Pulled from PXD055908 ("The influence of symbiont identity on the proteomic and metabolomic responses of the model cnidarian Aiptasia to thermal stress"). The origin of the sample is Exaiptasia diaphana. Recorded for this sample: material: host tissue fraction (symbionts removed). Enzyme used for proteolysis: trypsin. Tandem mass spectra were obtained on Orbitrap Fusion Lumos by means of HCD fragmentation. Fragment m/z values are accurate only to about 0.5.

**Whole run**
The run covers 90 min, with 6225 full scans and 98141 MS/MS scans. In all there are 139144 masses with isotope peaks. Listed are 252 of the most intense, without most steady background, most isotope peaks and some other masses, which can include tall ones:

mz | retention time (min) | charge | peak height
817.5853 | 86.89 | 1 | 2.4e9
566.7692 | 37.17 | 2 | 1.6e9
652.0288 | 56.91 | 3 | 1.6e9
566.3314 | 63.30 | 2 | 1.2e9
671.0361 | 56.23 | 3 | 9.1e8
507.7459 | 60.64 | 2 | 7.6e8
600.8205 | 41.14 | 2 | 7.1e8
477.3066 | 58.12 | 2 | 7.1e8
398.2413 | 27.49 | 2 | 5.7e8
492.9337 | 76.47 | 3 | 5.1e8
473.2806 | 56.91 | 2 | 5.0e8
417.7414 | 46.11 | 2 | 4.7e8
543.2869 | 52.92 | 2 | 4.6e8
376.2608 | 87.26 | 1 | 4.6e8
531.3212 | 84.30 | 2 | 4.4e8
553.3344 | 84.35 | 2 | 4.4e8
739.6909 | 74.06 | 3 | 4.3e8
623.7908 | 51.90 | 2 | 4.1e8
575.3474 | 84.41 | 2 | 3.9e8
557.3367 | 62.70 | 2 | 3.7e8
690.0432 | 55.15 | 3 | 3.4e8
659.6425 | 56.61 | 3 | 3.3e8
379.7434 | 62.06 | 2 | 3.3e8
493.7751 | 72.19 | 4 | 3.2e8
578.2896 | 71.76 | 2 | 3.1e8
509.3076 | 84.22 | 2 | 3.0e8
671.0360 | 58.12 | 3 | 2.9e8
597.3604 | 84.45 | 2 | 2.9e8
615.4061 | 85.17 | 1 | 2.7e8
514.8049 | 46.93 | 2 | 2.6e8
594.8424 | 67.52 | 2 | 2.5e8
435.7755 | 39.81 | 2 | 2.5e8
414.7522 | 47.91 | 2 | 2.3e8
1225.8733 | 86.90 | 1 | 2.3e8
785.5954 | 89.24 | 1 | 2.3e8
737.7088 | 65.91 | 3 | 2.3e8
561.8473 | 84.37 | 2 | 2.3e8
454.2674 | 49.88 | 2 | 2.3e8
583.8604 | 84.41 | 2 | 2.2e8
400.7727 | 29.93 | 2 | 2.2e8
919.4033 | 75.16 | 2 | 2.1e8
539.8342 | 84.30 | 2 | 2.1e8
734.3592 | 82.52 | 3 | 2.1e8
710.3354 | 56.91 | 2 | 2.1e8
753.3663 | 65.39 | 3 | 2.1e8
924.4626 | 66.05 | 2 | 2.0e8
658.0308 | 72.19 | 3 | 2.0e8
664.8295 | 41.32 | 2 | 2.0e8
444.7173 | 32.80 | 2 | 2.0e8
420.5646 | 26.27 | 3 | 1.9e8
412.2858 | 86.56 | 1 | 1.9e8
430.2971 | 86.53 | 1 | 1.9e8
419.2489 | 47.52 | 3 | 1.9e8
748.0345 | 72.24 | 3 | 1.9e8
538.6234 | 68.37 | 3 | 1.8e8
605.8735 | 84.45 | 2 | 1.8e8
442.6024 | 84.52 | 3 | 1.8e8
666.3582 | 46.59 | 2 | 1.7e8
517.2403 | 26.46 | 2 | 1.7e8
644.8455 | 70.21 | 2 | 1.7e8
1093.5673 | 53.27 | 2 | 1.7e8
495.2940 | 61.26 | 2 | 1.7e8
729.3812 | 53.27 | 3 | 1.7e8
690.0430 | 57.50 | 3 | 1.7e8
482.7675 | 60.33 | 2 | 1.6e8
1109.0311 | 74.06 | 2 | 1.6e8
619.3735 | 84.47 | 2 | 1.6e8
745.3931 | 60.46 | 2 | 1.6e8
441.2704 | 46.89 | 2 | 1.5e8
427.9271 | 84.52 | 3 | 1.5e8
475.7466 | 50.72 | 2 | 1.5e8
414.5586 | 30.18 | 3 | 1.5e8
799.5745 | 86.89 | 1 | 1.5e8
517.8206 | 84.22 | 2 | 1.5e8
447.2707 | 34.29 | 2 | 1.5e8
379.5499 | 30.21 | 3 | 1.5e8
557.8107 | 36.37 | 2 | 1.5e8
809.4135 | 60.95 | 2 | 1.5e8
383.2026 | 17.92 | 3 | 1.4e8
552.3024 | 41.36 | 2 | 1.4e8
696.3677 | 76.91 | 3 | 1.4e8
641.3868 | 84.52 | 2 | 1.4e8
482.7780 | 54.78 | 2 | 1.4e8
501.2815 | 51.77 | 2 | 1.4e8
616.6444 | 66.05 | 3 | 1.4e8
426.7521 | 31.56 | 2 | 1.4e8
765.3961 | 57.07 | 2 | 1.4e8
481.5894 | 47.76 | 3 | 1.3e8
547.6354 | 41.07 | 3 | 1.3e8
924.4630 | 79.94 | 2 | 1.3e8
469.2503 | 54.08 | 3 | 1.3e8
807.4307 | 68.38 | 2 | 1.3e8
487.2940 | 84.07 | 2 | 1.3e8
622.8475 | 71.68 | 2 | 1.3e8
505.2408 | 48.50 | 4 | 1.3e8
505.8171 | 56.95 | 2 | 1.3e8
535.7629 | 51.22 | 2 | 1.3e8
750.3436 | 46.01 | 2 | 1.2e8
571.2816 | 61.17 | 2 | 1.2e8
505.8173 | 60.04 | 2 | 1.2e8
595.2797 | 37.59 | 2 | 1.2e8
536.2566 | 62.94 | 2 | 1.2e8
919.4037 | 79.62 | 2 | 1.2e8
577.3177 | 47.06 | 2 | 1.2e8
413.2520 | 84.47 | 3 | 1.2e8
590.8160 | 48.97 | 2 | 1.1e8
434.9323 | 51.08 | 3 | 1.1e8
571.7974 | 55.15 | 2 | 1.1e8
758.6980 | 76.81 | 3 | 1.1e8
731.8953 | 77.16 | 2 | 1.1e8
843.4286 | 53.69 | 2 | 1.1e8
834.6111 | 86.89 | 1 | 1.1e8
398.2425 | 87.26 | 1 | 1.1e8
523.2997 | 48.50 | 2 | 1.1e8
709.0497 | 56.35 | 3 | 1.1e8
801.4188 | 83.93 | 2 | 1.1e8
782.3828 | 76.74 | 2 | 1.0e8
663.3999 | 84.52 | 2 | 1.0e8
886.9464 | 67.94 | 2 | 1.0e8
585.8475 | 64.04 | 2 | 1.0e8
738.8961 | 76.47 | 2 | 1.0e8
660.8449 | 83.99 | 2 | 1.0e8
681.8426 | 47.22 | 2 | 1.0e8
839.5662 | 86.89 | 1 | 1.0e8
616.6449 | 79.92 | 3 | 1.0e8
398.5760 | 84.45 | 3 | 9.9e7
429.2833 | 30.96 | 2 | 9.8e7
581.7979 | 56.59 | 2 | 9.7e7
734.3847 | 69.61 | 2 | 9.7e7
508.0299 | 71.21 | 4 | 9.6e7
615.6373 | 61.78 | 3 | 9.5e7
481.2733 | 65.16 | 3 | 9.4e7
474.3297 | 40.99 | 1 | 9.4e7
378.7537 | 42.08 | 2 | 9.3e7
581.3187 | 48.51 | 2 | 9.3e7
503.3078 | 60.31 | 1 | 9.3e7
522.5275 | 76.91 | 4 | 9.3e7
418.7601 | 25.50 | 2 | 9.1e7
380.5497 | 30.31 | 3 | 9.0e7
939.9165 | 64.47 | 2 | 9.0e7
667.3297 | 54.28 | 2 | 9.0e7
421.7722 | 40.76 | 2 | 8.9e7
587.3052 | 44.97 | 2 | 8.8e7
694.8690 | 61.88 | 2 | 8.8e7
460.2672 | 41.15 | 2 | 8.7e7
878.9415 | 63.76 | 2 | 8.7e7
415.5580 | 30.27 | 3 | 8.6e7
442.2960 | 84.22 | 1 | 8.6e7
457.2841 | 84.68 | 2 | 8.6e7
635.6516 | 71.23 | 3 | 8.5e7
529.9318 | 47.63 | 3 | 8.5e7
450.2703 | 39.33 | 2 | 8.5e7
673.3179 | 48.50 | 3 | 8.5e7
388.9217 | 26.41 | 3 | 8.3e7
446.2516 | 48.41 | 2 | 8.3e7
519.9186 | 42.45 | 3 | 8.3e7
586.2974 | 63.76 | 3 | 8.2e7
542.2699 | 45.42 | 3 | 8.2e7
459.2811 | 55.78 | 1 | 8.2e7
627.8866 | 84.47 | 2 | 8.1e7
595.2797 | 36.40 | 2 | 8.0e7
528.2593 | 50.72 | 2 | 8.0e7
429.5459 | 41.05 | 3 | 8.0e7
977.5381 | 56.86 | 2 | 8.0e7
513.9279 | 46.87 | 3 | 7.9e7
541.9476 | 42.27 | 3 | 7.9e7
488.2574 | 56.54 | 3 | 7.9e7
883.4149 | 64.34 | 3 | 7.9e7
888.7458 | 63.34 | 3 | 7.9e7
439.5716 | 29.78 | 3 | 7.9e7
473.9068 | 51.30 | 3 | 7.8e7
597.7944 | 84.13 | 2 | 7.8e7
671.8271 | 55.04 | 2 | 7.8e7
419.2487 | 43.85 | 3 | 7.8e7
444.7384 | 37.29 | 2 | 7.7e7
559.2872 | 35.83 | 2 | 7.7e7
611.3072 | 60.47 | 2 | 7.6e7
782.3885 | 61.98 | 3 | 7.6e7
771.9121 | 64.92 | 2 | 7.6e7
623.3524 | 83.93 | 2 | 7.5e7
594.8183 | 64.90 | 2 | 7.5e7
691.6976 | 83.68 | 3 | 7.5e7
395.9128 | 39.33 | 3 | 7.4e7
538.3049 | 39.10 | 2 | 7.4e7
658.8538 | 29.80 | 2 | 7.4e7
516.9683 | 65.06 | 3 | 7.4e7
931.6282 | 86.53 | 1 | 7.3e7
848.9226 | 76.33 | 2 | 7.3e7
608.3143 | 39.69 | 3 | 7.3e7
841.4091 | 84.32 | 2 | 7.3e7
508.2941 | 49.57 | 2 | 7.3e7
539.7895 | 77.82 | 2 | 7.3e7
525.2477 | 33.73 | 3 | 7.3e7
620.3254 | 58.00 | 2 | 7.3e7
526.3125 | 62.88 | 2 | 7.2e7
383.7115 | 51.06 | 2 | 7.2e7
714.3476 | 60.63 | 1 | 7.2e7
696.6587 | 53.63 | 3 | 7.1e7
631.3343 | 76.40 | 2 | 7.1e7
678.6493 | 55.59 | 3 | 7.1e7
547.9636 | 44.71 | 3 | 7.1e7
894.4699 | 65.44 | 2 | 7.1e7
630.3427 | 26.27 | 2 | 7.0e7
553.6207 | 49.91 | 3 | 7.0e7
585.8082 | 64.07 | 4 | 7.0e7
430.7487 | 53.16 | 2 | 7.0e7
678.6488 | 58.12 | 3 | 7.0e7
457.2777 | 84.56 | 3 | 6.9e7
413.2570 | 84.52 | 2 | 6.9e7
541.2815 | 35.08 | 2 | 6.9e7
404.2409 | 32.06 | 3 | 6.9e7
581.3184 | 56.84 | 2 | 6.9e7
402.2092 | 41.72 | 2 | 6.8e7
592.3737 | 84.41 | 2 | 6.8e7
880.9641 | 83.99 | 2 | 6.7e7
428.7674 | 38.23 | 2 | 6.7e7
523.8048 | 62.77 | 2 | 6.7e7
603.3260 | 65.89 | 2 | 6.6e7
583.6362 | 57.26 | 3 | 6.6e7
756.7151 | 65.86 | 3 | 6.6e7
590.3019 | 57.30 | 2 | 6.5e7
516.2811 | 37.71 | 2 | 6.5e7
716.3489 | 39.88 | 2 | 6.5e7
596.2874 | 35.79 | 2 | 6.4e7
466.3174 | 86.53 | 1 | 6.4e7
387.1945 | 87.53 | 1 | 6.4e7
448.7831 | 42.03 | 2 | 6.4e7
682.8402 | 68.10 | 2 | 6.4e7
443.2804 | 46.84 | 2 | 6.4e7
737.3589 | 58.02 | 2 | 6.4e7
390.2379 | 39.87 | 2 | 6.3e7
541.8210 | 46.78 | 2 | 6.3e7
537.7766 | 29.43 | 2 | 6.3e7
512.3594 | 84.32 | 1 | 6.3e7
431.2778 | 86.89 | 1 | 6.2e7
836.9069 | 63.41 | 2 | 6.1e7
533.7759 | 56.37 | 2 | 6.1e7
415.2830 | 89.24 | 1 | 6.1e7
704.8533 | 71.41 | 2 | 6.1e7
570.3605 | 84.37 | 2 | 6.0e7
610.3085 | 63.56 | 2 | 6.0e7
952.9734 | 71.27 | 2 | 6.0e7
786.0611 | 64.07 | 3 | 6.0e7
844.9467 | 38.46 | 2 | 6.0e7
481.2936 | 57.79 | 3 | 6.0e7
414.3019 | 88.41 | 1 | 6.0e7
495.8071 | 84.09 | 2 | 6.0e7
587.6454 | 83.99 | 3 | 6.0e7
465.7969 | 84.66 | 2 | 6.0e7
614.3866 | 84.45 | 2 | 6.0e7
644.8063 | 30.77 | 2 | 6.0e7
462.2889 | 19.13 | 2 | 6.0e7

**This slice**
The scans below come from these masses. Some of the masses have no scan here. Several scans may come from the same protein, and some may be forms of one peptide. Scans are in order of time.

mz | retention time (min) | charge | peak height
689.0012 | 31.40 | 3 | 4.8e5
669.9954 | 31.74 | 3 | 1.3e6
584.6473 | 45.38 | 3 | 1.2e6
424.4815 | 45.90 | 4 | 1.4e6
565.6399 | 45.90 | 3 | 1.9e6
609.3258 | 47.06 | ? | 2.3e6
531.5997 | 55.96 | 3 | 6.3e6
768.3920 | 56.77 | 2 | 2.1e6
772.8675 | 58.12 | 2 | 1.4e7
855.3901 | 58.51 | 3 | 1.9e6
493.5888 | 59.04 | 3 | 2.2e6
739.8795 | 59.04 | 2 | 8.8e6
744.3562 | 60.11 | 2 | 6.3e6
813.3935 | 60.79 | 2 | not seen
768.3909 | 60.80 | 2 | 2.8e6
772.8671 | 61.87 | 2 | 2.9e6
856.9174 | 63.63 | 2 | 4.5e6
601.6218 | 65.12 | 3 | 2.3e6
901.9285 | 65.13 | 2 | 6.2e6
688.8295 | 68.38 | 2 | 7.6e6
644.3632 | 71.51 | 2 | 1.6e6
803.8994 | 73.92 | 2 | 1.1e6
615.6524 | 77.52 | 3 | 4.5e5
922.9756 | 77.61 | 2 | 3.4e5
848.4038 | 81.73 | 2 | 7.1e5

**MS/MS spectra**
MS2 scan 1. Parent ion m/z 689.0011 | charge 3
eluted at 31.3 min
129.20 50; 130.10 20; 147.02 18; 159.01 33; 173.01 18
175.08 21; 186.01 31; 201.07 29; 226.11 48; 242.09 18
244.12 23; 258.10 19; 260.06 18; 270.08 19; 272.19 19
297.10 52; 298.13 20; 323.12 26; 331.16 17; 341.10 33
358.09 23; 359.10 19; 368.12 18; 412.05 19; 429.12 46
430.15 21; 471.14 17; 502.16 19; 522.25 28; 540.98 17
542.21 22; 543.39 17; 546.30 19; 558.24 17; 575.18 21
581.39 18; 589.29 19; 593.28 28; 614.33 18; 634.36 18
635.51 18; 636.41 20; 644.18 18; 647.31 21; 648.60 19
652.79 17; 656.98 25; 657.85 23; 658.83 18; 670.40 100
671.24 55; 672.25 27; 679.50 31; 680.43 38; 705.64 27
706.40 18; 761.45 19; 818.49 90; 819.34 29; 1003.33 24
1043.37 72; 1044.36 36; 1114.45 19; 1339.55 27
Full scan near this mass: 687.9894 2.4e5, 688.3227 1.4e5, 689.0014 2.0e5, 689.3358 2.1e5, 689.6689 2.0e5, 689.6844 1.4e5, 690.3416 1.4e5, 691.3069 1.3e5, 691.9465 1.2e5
Ion assignments:
y1 175.08
y8 1043.37
y8++ 522.25
y9 1114.45
y9++ 558.24
y11 1339.55
y11++ 670.40
y12++ 705.64
y12+++ 471.14
y14++ 818.49
b2 201.07
b3-H2O 270.08
b4-H2O 341.10
a2 173.01
a3 260.06
b9++ or b5-H2O 412.05
y8 M+1 1044.36
Proposed peptide: EASAAPQAPQAPAQSYQH[Carbamidomethyl]R
Estimated probability: 65%

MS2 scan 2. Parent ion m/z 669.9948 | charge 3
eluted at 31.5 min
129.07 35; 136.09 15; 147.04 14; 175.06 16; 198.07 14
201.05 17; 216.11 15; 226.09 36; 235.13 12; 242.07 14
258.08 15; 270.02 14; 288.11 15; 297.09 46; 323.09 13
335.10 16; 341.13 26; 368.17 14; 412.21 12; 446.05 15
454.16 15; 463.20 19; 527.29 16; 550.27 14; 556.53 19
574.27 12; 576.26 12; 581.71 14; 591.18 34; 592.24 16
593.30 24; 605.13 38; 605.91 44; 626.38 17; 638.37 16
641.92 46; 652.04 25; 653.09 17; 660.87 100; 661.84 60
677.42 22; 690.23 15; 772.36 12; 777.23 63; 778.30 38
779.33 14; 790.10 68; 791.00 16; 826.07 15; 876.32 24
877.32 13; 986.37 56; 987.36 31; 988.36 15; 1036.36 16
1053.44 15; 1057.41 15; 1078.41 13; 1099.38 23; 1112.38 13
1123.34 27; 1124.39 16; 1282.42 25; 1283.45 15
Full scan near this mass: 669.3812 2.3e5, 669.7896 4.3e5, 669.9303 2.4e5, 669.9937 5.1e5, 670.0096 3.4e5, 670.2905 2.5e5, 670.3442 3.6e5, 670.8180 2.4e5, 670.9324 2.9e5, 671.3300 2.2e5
Ion assignments:
y1 175.06
y5 690.23
y8 986.37
y9 1057.41
y10++ 593.30
y11 1282.42
y11++ 641.92
y12++ 677.42
y14++ 790.10
b2 201.05
b3 288.11
b6 527.29
b3-H2O 270.02
b4-H2O 341.13
b9++ or b5-H2O 412.21
Imm-Y 136.09
y8 M+1 987.36
y11 M+1 1283.45
Proposed peptide: EASAAPQAPQAPAQSYQHR
Estimated probability: 99%

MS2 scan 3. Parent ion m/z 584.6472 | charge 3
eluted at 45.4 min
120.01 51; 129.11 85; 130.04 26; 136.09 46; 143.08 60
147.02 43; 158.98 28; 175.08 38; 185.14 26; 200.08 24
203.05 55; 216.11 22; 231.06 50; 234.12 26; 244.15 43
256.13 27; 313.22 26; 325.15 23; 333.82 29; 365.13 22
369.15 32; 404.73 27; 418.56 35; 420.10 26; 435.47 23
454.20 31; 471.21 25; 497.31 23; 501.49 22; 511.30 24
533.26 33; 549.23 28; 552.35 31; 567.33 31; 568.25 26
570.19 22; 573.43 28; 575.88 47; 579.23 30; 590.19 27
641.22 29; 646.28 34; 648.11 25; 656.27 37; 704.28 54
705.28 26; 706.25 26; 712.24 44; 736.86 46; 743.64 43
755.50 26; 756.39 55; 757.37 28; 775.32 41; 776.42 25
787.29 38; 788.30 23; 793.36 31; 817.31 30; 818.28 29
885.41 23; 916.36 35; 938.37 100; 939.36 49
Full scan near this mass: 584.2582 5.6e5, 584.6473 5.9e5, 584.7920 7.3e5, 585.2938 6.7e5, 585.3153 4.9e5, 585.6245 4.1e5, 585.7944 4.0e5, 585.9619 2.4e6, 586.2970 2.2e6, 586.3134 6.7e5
Ion assignments:
y1 175.08
y5 590.19
y6 704.28
y7 817.31
y8 916.36
y11++ 641.22
b5++ 333.82
b6++ 369.15
b7++ 418.56
y6 M+1 705.28
Proposed peptide: KLDDH[Carbamidomethyl]AVVINC[Carbamidomethyl]ALAR
Estimated probability: 50%
Also possible: KLDD[Carbamidomethyl]HAVVINC[Carbamidomethyl]ALAR - 10%; KLD[Carbamidomethyl]DHAVVINC[Carbamidomethyl]ALAR - 10%
Positional isomers that this scan does not fully resolve.

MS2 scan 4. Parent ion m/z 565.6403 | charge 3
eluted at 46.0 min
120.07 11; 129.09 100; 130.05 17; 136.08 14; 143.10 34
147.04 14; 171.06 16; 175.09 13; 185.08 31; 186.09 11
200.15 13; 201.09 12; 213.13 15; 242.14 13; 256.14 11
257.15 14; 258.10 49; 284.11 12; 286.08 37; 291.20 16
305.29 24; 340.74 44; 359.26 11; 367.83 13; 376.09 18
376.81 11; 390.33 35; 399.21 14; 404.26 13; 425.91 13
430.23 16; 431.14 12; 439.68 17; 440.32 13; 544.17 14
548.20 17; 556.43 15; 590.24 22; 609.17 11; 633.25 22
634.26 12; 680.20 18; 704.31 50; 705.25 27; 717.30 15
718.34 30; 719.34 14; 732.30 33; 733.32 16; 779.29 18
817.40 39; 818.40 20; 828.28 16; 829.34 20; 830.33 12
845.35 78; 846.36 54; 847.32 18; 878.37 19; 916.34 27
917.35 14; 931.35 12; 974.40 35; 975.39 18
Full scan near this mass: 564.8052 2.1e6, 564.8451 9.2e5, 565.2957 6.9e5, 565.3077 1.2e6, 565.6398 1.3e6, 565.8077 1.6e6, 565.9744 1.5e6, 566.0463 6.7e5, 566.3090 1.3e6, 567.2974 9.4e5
Ion assignments:
y1 175.09
y3 359.26
y4 430.23
y5 590.24
y6 704.31
y7 817.40
y8 916.34
b2 242.14
b5 609.17
b5++ 305.29
b6 680.20
b6++ 340.74
b7 779.29
b7++ 390.33
b8 878.37
b8++ 439.68
b11++ 633.25
y6 M+1 705.25
y7 M+1 818.40
y8 M+1 917.35
Proposed peptide: KLDDHAVVINC[Carbamidomethyl]ALAR
Estimated probability: 99%

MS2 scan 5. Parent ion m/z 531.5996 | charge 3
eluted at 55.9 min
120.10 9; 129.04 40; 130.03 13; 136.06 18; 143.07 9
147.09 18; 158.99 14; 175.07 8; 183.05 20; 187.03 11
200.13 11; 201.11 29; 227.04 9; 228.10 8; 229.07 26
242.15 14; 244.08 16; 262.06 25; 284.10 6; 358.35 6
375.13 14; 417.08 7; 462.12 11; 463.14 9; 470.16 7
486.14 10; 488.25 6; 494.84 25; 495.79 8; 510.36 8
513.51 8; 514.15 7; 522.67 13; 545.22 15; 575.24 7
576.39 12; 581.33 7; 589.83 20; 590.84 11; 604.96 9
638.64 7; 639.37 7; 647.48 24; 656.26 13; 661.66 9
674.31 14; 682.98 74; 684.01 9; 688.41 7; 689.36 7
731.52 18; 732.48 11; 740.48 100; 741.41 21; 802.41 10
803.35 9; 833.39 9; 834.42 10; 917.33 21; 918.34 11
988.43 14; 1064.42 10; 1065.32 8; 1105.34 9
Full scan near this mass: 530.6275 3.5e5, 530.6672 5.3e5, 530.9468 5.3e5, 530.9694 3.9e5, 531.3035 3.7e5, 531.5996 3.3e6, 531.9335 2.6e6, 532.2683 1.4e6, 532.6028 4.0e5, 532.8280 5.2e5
Ion assignments:
y1 147.09
y2 262.06
y3 375.13
y4 488.25
y5 545.22
y6 674.31
y7 802.41
y8 917.33
y9 1064.42
y10++ 589.83
y11++ 647.48
y12++ 682.98
y13++ 740.48
b2 229.07
b10 1105.34
y1-H2O 129.04
y2-H2O 244.08
y4-H2O 470.16
y6-H2O 656.26
a2 201.11
Imm-F 120.10
y8 M+1 918.34
Proposed peptide: LDADNFDKEGLLDK
Estimated probability: 99%

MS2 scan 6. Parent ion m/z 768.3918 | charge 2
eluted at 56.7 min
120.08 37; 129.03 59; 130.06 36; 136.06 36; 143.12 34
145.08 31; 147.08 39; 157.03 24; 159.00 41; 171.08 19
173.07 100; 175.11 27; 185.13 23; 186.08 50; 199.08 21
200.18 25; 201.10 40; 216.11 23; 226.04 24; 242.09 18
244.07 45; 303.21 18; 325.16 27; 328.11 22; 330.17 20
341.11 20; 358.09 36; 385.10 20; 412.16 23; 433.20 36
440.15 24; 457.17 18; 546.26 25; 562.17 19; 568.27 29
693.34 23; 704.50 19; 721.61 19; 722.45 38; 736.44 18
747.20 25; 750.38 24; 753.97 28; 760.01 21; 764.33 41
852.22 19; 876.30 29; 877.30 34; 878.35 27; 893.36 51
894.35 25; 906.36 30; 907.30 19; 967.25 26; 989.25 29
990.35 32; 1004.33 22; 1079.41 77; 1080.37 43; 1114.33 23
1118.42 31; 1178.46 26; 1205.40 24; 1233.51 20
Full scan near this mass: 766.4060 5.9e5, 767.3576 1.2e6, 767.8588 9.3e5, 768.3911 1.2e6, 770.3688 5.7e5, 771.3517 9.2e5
Ion assignments:
y1 147.08
y4 433.20
y5 546.26
y6 693.34
y7 764.33
y8 893.36
y9 1079.41
y10 1178.46
b2 173.07
b3 244.07
b4 358.09
b5 457.17
b9 990.35
y1-H2O 129.03
b3-H2O 226.04
b4-NH3 341.11
b5-NH3 440.15
a2 145.08
a3 216.11
a4 330.17
Imm-F 120.08
y8 M+1 894.35
y9 M+1 1080.37
Proposed peptide: TAANVE[Carbamidomethyl]EAFINTAK
Estimated probability: 60%
Also possible: TAANVEE[Carbamidomethyl]AFINTAK - 10%
Positional isomers that this scan does not fully resolve.

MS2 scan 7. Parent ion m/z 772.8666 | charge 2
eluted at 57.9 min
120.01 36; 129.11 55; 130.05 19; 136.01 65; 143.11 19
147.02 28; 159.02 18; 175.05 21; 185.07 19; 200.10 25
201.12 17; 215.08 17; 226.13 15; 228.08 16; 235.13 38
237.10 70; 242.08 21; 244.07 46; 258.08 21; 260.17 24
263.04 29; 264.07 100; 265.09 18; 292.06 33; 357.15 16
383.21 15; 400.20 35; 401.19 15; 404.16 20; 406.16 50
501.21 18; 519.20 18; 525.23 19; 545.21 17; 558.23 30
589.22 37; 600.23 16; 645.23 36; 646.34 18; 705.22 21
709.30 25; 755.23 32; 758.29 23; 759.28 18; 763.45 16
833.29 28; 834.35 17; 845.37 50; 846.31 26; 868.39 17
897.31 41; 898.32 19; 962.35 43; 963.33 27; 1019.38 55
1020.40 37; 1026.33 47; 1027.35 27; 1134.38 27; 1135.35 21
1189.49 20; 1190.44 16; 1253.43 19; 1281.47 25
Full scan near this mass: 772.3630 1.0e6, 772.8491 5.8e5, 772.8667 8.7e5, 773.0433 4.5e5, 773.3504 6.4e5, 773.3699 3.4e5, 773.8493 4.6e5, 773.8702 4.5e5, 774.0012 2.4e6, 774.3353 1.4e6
Ion assignments:
y1 147.02
y2 260.17
y4 545.21
y8 962.35
y9 1019.38
y1-H2O 129.11
y2-H2O 242.08
b9-NH3 868.39
a2 237.10
Imm-F 120.01
Imm-Y 136.01
y8 M+1 963.33
y9 M+1 1020.40
Proposed peptide: TYGGFGSNTDD[Carbamidomethyl]ILK
Estimated probability: 35%

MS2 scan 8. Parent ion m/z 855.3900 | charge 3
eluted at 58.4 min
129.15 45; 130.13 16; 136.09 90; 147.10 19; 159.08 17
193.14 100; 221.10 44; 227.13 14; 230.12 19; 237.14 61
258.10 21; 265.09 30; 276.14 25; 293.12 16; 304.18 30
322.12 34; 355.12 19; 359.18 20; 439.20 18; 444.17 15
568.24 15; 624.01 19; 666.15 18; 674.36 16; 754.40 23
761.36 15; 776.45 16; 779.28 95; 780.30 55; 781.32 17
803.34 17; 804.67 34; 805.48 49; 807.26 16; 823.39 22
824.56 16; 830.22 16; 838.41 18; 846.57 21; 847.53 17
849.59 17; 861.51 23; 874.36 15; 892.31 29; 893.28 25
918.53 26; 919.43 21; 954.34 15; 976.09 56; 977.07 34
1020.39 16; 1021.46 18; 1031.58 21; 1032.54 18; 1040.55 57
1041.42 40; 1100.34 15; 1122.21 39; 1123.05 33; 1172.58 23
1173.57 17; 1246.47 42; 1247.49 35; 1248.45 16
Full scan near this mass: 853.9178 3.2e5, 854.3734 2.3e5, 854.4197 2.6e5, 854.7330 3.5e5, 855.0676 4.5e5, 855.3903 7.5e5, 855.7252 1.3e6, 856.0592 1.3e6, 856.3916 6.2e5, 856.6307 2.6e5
Ion assignments:
y1 147.10
y2 276.14
y4 568.24
y6 779.28
y7 892.31
y8 1020.39
y10 1246.47
y10++ 624.01
y11++ 674.36
y12++ 754.40
y13++ 804.67
y14++ 861.51
y15++ 918.53
y16++ 976.09
y17++ 1040.55
y18++ 1122.21
y19++ 1172.58
b2 221.10
b3 322.12
y1-H2O 129.15
y2-H2O 258.10
y6-H2O 761.36
y7-H2O 874.36
y17-H2O++ 1031.58
b3-H2O 304.18
a2 193.14
precursor-H2O+++ 849.59
Imm-Y 136.09
y6 M+1 780.30
y10 M+1 1247.49
Proposed peptide: GYTYEDNITC[Carbamidomethyl]TPEKLPNYEEK
Estimated probability: 99%

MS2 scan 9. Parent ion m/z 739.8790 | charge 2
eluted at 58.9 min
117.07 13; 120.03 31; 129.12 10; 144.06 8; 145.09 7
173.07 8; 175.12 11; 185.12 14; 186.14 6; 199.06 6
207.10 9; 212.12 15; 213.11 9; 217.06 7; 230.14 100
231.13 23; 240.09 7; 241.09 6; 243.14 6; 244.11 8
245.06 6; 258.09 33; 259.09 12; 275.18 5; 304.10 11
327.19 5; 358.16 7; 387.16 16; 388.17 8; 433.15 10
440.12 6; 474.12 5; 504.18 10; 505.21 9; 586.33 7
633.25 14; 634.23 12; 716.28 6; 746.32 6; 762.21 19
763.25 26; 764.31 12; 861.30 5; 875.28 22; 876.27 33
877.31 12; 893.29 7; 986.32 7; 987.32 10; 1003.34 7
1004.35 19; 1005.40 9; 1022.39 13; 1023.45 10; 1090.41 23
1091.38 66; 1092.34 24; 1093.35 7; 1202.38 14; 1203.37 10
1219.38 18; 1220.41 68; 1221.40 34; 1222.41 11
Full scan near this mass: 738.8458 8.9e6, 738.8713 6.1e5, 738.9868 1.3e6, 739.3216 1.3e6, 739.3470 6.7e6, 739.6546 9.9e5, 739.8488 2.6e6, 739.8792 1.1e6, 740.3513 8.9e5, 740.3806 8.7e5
Ion assignments:
y4 433.15
y8 893.29
y9 1022.39
b2 173.07
b3 244.11
b4 358.16
b6 586.33
y1-H2O 129.12
y7-H2O 746.32
b5-NH3 440.12
Imm-F 120.03
y9 M+1 1023.45
Proposed peptide: TAANVEEAFINTAK
Estimated probability: 99%

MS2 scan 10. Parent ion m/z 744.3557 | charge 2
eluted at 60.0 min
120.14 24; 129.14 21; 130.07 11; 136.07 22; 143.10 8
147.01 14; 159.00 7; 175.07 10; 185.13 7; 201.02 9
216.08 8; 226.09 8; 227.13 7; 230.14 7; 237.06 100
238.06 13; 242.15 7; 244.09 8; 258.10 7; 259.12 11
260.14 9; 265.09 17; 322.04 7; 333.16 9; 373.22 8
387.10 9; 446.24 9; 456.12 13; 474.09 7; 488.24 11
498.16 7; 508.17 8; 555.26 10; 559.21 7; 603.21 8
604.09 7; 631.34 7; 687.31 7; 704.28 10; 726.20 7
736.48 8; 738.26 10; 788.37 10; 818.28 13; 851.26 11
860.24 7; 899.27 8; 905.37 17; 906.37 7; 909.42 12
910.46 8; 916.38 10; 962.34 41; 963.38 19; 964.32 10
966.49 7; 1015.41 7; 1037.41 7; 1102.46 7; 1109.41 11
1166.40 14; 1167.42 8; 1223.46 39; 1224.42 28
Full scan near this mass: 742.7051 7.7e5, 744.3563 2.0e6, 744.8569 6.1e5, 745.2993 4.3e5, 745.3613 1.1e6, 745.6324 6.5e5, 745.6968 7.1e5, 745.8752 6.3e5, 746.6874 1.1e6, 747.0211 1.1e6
Ion assignments:
y1 147.01
y3 373.22
y4 488.24
y5 603.21
y6 704.28
y7 818.28
y8 905.37
y9 962.34
y10 1109.41
y11 1166.40
y12 1223.46
b2 265.09
b3 322.04
y2-H2O 242.15
y6-NH3 687.31
b5-H2O 508.17
a2 237.06
a5 498.16
y10++ or a6 555.26
Imm-Y 136.07
y8 M+1 906.37
y9 M+1 963.38
y11 M+1 1167.42
y12 M+1 1224.42
Proposed peptide: TYGGFGSNTDDILK
Estimated probability: 99%

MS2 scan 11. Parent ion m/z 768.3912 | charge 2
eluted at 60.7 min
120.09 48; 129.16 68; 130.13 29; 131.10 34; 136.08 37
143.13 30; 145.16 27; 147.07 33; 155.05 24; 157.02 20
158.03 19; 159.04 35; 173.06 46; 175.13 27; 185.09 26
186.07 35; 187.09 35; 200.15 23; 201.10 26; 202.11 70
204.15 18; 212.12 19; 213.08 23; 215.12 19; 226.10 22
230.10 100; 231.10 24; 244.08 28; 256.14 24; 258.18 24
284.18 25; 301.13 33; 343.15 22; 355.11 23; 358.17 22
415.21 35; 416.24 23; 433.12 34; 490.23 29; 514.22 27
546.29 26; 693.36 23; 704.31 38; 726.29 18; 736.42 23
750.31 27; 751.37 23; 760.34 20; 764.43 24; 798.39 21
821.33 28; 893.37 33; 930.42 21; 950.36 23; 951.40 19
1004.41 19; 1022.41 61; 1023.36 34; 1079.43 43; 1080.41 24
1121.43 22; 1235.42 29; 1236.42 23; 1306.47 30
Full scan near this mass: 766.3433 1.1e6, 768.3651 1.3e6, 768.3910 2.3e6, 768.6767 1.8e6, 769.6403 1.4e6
Relative to scan 9, this peptide measures about 57.02 Da heavier. Shared peaks include that scan's y4, y8 and y9. Shifted by that mass: scan 9's b2 to 230.10, b3 to 301.13, b4 to 415.21.
Ion assignments:
y1 147.07
y4 433.12
y5 546.29
y6 693.36
y7 764.43
y8 893.37
y9 1022.41
y10 1121.43
y11 1235.42
y12 1306.47
b1 159.04
b2 230.10
b3 301.13
b4 415.21
b5 514.22
y2-H2O 200.15
y2-NH3 201.10
y9-H2O 1004.41
b2-H2O 212.12
a1 131.10
a2 202.11
Imm-F 120.09
y9 M+1 1023.36
y11 M+1 1236.42
Proposed peptide: [Carbamidomethyl]-TAANVEEAFINTAK
Estimated probability: 90%

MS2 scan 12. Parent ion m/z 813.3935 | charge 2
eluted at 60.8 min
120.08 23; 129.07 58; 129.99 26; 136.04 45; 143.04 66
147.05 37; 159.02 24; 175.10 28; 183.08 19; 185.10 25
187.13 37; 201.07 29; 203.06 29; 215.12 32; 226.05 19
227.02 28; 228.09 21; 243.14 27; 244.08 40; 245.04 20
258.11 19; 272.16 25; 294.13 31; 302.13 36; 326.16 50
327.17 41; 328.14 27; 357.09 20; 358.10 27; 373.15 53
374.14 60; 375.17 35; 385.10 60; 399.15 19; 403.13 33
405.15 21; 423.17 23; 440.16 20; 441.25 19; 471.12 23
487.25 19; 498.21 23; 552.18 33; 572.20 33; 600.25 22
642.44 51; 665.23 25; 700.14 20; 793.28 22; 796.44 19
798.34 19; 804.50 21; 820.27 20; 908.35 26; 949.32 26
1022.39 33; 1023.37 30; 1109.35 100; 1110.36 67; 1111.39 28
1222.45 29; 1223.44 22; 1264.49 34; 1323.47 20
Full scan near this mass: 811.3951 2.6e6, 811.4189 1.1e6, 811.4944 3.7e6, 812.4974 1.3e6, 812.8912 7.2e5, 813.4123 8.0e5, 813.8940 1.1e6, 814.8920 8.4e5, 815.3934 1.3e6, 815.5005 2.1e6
Ion assignments:
y1 147.05
y2 294.13
y3 423.17
y4 552.18
y5 665.23
y6 793.28
y7 908.35
y8 1022.39
y9 1109.35
y10 1222.45
y11 1323.47
b2 203.06
b3 302.13
b4 403.13
y1-H2O 129.07
y3-H2O 405.15
b2-H2O 185.10
b4-H2O 385.10
b5-H2O 498.21
a2 175.10
Imm-F 120.08
y9 M+1 1110.36
y10 M+1 1223.44
Proposed peptide: SDVTLSNDQLEEFK selected as M+1
Estimated probability: 99%

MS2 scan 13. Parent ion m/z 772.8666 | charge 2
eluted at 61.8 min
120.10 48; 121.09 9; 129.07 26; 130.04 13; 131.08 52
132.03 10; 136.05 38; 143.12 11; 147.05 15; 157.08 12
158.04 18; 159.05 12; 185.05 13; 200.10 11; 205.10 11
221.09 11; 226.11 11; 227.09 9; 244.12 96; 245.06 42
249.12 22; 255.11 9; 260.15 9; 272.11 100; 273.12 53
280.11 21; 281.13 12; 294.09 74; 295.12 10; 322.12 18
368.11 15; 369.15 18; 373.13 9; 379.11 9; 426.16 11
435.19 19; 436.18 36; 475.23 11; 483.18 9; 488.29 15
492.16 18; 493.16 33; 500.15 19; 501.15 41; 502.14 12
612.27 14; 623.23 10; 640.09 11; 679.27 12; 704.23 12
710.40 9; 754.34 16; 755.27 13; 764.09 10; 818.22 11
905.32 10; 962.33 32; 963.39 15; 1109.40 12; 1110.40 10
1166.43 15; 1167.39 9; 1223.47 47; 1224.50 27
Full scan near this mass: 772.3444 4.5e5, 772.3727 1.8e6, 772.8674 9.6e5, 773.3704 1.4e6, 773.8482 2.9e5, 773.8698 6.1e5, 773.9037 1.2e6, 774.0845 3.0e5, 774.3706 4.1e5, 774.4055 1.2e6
Against scan 10, the neutral mass is about 57.02 Da heavier. Recurring here: that scan's y4, y6, y7, y8, y9, y10, y11 and y12. Moved by the same mass: scan 10's b2 to 322.12, b3 to 379.11.
Ion assignments:
y1 147.05
y2 260.15
y3 373.13
y4 488.29
y6 704.23
y7 818.22
y8 905.32
y9 962.33
y10 1109.40
y11 1166.43
y12 1223.47
b2 322.12
b3 379.11
b4 436.18
b6 640.09
y1-H2O 129.07
a1 131.08
a2 294.09
a6 or y12++ 612.27
precursor-H2O++ 764.09
Imm-F 120.10
Imm-Y 136.05
y9 M+1 963.39
y10 M+1 1110.40
y11 M+1 1167.39
y12 M+1 1224.50
Proposed peptide: [Carbamidomethyl]-TYGGFGSNTDDILK
Estimated probability: 80%

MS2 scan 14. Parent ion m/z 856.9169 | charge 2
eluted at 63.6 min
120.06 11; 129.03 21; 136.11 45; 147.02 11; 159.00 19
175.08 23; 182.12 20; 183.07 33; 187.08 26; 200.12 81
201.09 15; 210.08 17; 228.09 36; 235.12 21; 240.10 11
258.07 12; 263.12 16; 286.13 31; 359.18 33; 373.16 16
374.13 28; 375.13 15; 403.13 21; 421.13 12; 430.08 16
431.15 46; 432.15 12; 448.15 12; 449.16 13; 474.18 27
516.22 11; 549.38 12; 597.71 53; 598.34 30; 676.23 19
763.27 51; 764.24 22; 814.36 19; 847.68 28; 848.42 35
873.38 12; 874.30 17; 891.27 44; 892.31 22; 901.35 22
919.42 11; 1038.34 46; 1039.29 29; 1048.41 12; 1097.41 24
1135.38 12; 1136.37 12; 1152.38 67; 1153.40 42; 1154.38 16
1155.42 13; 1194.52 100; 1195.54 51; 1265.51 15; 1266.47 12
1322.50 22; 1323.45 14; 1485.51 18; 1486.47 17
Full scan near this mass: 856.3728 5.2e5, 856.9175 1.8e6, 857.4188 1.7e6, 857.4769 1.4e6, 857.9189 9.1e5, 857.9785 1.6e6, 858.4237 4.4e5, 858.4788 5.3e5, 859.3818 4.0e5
Ion assignments:
y1 175.08
y3 359.18
y4 474.18
y6 676.23
y7 763.27
y8 891.27
y9 1038.34
y10 1152.38
y11 1265.51
y12 1322.50
y13 1485.51
b2 228.09
b4 448.15
y8-NH3 874.30
y10-NH3 1135.38
b2-H2O 210.08
b3-H2O 373.16
b3-NH3 374.13
b4-H2O 430.08
b4-NH3 431.15
a2 200.12
precursor-H2O++ 847.68
Imm-F 120.06
Imm-Y 136.11
b4-NH3 M+1 432.15
y7 M+1 764.24
y8 M+1 892.31
y9 M+1 1039.29
y10 M+1 1153.40
y11 M+1 1266.47
y12 M+1 1323.45
y13 M+1 1486.47
Proposed peptide: QVYGLNFQSSDDAIR
Estimated probability: 99%

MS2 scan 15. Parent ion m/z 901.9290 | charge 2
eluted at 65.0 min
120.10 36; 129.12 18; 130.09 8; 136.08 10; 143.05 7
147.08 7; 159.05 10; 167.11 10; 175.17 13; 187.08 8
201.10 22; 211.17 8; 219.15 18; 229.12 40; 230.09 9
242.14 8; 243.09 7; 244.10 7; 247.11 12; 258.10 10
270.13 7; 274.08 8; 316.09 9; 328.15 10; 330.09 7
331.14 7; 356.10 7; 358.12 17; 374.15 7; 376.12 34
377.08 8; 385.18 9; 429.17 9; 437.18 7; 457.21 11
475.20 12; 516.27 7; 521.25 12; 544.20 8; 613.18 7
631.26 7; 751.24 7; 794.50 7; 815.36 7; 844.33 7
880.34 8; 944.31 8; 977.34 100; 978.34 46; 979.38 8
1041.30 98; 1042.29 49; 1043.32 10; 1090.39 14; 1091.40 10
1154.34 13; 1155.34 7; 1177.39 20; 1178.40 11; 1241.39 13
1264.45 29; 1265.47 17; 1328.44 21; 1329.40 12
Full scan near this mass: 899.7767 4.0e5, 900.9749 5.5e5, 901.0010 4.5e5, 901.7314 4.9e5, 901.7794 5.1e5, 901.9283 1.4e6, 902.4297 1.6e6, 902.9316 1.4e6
Ion assignments:
y1 175.17
y2 274.08
y3 437.18
y6 815.36
y7 944.31
y8 1041.30
y8++ 521.25
y9 1154.34
y10 1241.39
y11 1328.44
b2 229.12
b3 376.12
b4 475.20
b2-H2O 211.17
b3-H2O 358.12
b4-H2O 457.21
b5-H2O 544.20
b6-H2O 631.26
a2 201.10
Imm-F 120.10
Imm-Y 136.08
b3 M+1 377.08
y8 M+1 1042.29
y9 M+1 1155.34
y11 M+1 1329.40
Proposed peptide: EVFVSSLPEM[Oxidation]C[Carbamidomethyl]AYVR
Estimated probability: 99%

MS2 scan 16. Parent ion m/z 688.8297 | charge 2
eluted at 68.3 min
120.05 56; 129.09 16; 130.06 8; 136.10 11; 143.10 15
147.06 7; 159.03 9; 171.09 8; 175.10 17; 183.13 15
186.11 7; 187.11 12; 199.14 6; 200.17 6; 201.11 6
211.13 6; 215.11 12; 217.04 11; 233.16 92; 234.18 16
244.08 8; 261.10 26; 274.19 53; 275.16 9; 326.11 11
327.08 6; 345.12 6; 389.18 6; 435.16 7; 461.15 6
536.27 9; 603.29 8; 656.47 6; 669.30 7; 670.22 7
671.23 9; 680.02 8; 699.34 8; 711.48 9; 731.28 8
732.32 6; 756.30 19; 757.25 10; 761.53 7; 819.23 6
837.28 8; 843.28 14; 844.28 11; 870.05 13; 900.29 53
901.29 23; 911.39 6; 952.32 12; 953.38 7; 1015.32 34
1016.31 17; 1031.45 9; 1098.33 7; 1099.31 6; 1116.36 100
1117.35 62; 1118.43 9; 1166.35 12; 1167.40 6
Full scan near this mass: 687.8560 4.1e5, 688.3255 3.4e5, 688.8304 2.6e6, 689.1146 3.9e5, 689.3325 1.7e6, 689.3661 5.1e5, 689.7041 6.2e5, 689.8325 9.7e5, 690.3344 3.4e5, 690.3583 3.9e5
Ion assignments:
y1 175.10
y2 274.19
y3 389.18
y4 536.27
y5 699.34
y6 756.30
y7 843.28
y8 900.29
y9 1015.32
y10 1116.36
b2 261.10
y10-H2O 1098.33
b2-NH3 244.08
b3-NH3 345.12
b6-H2O 603.29
a2 233.16
precursor-H2O++ 680.02
Imm-Y 136.10
y6 M+1 757.25
y8 M+1 901.29
y9 M+1 1016.31
y10 M+1 1117.35
Proposed peptide: FITDGSGYFDVR
Estimated probability: 99%

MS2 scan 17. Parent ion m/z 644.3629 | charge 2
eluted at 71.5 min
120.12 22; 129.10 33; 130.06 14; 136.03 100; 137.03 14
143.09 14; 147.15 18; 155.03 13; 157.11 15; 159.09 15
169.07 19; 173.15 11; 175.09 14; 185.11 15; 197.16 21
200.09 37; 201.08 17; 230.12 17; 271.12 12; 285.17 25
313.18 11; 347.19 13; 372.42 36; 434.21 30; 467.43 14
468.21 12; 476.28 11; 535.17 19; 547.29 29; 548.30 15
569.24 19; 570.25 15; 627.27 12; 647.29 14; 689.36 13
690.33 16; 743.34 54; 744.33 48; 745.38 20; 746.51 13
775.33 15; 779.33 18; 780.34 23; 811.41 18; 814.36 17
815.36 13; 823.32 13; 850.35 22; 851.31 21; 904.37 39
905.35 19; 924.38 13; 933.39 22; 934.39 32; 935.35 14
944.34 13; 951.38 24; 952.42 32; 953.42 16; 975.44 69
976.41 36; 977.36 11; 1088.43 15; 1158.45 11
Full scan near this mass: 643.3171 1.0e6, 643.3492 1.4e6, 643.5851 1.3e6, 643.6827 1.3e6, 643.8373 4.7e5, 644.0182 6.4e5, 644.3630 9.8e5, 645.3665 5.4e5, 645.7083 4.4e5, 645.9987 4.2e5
Ion assignments:
y1 147.15
y3 347.19
y4 434.21
y5 547.29
y7 775.33
y8 904.37
y9 975.44
y10 1088.43
b3 200.09
b4 313.18
a4 285.17
b2 or y1-H2O 129.10
y8 M+1 905.35
y9 M+1 976.41
Proposed peptide: AGAIAEEVLSSIK
Estimated probability: 99%

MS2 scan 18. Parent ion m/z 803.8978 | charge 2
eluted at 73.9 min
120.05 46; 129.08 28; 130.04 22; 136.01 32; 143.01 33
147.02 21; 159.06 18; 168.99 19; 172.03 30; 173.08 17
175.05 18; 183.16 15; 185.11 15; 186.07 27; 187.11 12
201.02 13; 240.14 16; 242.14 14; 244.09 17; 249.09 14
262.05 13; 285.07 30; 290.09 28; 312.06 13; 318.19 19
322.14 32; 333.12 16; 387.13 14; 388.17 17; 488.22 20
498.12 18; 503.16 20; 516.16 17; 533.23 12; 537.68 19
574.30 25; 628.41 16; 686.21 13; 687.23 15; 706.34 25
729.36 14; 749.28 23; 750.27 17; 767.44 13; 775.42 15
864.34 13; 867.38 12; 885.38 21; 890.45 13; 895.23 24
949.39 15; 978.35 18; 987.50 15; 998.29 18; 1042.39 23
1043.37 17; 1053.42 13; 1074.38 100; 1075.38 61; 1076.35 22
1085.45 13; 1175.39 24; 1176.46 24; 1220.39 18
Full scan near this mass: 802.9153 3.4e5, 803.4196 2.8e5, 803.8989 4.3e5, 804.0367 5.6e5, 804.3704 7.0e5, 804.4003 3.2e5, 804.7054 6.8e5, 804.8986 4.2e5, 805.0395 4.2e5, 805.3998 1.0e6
Ion assignments:
y1 175.05
y2 322.14
y6 749.28
y7 864.34
y9 1074.38
y9++ 537.68
y10 1175.39
y13++ 775.42
b2 172.03
b3 285.07
b5 533.23
b5-NH3 or y4-H2O 516.16
Imm-F 120.05
y9 M+1 1075.38
Proposed peptide: GNLFTPLDTNPDFR
Estimated probability: 90%

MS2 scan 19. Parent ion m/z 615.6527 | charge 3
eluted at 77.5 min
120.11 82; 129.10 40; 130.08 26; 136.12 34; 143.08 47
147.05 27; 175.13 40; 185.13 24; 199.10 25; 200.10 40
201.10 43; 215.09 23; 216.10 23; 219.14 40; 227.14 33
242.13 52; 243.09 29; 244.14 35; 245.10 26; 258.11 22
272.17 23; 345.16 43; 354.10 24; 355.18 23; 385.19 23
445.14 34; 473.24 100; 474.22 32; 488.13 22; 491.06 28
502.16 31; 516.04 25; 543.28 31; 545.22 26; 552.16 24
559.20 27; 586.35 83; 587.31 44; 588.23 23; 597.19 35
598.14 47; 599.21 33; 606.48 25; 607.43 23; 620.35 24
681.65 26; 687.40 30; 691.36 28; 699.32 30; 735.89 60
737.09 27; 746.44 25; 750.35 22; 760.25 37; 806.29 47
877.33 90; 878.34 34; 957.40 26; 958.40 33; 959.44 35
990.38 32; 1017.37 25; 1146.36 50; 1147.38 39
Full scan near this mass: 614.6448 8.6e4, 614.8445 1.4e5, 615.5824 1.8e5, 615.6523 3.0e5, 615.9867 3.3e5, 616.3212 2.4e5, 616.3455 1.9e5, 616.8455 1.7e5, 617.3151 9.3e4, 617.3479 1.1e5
Ion assignments:
y1 175.13
y3 345.16
y4 473.24
y5 586.35
y6 699.32
y8 957.40
y9++ 543.28
y11++ 681.65
y12++ 746.44
b3 354.10
b5 597.19
b6 760.25
b7++ 445.14
b8 1017.37
b9 1146.36
Imm-Y 136.12
y4 M+1 474.22
b9 M+1 1147.38
Proposed peptide: [Gln->pyro-Glu]-QELENYKEEIIQAVR
Estimated probability: 99%

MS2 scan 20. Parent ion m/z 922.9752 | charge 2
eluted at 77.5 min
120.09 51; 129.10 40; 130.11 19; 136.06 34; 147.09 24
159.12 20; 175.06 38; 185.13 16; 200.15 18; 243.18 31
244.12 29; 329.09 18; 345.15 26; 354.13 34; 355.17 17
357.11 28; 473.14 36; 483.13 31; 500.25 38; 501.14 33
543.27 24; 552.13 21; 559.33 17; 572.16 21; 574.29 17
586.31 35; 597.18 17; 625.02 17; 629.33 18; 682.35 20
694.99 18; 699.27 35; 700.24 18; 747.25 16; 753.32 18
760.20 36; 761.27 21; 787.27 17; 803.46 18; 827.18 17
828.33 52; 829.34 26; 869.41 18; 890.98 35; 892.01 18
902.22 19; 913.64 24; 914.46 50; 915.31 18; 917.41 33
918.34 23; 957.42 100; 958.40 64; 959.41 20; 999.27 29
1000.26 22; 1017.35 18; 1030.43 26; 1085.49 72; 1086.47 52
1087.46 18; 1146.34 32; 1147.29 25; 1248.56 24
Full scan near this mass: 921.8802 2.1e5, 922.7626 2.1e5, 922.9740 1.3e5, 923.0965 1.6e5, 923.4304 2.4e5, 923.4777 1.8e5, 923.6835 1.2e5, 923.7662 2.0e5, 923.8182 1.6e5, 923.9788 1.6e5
Same neutral mass as scan 19, at another charge and at about the same time. Recurring here: that scan's b9, y1, y3, y4, y5, y6, y8 and y9++.
Ion assignments:
y1 175.06
y3 345.15
y4 473.14
y5 586.31
y6 699.27
y7 828.33
y8 957.42
y9 1085.49
y9++ 543.27
y10 1248.56
y10++ 625.02
b3 354.13
b4 483.13
b5 597.18
b6 760.20
b8 1017.35
b9 1146.34
y6-NH3 682.35
b8-H2O 999.27
Imm-Y 136.06
y6 M+1 700.24
b6 M+1 761.27
y7 M+1 829.34
y8 M+1 958.40
b8-H2O M+1 1000.26
y9 M+1 1086.47
b9 M+1 1147.29
Proposed peptide: [Gln->pyro-Glu]-QELENYKEEIIQAVR
Estimated probability: 99%

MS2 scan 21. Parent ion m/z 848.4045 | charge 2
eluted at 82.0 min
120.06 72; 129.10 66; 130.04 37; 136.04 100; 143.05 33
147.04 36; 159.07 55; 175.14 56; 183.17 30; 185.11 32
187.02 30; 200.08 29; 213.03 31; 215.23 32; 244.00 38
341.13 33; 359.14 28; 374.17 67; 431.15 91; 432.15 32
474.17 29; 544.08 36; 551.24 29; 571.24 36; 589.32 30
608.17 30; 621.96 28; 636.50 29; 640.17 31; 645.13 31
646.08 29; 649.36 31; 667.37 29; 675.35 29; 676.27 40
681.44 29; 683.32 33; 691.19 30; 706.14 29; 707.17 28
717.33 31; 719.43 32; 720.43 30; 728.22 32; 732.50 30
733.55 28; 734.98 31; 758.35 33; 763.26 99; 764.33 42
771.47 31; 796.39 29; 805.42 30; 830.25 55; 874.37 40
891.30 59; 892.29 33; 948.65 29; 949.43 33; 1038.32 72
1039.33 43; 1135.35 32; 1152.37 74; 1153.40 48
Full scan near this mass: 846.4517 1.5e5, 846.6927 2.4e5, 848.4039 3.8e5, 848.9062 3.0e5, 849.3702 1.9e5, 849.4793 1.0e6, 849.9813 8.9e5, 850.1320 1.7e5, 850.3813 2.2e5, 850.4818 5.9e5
Relative to scan 14, this peptide measures about 17.02 Da lighter. The peaks in common include scan 14's y1, y3, y4, y6, y7, y8, y9 and y10. Moved by the same mass: that scan's b4 to 431.15.
Ion assignments:
y1 175.14
y3 359.14
y4 474.17
y5 589.32
y6 676.27
y7 763.26
y8 891.30
y9 1038.32
y10 1152.37
b3 374.17
b4 431.15
b5 544.08
b7 805.42
y3-H2O 341.13
b6-H2O 640.17
a2 183.17
Imm-F 120.06
Imm-Y 136.04
b4 M+1 432.15
y7 M+1 764.33
y8 M+1 892.29
y9 M+1 1039.33
y10 M+1 1153.40
Proposed peptide: [Gln->pyro-Glu]-QVYGLNFQSSDDAIR
Estimated probability: 99%

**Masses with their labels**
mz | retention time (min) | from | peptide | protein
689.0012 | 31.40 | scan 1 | EASAAPQAPQAPAQSYQH[Carbamidomethyl]R (uncertain) | WH1 domain-containing protein (A0A913Y6Y7), if the peptide is right
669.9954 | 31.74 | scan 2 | EASAAPQAPQAPAQSYQHR | WH1 domain-containing protein (A0A913Y6Y7)
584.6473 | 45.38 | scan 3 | KLDDH[Carbamidomethyl]AVVINC[Carbamidomethyl]ALAR (only a guess) | WH1 domain-containing protein (A0A913Y6Y7), if the peptide is right
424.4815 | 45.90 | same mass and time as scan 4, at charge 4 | KLDDHAVVINC[Carbamidomethyl]ALAR | WH1 domain-containing protein (A0A913Y6Y7)
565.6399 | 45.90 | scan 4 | KLDDHAVVINC[Carbamidomethyl]ALAR | WH1 domain-containing protein (A0A913Y6Y7)
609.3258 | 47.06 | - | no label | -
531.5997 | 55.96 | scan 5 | LDADNFDKEGLLDK | Acireductone dioxygenase (A0A913WX90)
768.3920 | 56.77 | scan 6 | TAANVE[Carbamidomethyl]EAFINTAK (uncertain) | Ras-related protein Rab-2 (A0A913Y6C3), if the peptide is right
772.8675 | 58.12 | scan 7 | TYGGFGSNTDD[Carbamidomethyl]ILK (only a guess) | Heme-binding protein 2 (A0A913Y2G7), if the peptide is right
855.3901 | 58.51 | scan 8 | GYTYEDNITC[Carbamidomethyl]TPEKLPNYEEK | Acireductone dioxygenase (A0A913WX90)
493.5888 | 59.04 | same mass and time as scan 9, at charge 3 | TAANVEEAFINTAK | Ras-related protein Rab-2 (A0A913Y6C3)
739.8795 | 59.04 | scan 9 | TAANVEEAFINTAK | Ras-related protein Rab-2 (A0A913Y6C3)
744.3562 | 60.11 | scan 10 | TYGGFGSNTDDILK | Heme-binding protein 2 (A0A913Y2G7)
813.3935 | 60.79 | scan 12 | SDVTLSNDQLEEFK selected as M+1 | WH1 domain-containing protein (A0A913Y6Y7)
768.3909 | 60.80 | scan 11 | [Carbamidomethyl]-TAANVEEAFINTAK | Ras-related protein Rab-2 (A0A913Y6C3)
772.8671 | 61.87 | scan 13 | [Carbamidomethyl]-TYGGFGSNTDDILK (uncertain) | Heme-binding protein 2 (A0A913Y2G7), if the peptide is right
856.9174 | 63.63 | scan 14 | QVYGLNFQSSDDAIR | WH1 domain-containing protein (A0A913Y6Y7)
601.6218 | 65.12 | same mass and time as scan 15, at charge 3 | EVFVSSLPEM[Oxidation]C[Carbamidomethyl]AYVR | Heme-binding protein 2 (A0A913Y2G7)
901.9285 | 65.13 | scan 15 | EVFVSSLPEM[Oxidation]C[Carbamidomethyl]AYVR | Heme-binding protein 2 (A0A913Y2G7)
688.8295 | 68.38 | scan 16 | FITDGSGYFDVR | Acireductone dioxygenase (A0A913WX90)
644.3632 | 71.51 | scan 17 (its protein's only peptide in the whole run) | AGAIAEEVLSSIK | ABC-type xenobiotic transporter (A0A913WW63) (rests on one peptide)
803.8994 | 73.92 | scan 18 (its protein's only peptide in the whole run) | GNLFTPLDTNPDFR | Isocitrate dehydrogenase [NAD] subunit, mitochondrial (A0A913YAI3) (rests on one peptide)
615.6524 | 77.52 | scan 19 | [Gln->pyro-Glu]-QELENYKEEIIQAVR | WH1 domain-containing protein (A0A913Y6Y7)
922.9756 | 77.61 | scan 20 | [Gln->pyro-Glu]-QELENYKEEIIQAVR | WH1 domain-containing protein (A0A913Y6Y7)
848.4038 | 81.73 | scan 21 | [Gln->pyro-Glu]-QVYGLNFQSSDDAIR | WH1 domain-containing protein (A0A913Y6Y7)

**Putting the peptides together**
- Scans 2, 4, 12, 14, 19, 20 and 21: 5 peptides of WH1 domain-containing protein (A0A913Y6Y7). These scans cover residues 52-66, 85-99, 113-131, 389-402 and 411-425 of its 432 residues. Scans 1 and 3 may belong here too.
- Scans 5, 8 and 16: 3 peptides of Acireductone dioxygenase (A0A913WX90). These scans cover residues 41-54, 60-80 and 97-108 of its 178 residues.
- Scans 10 and 15: 2 peptides of Heme-binding protein 2 (A0A913Y2G7). These scans cover residues 129-157 of its 203 residues. Scans 7 and 13 may belong here too.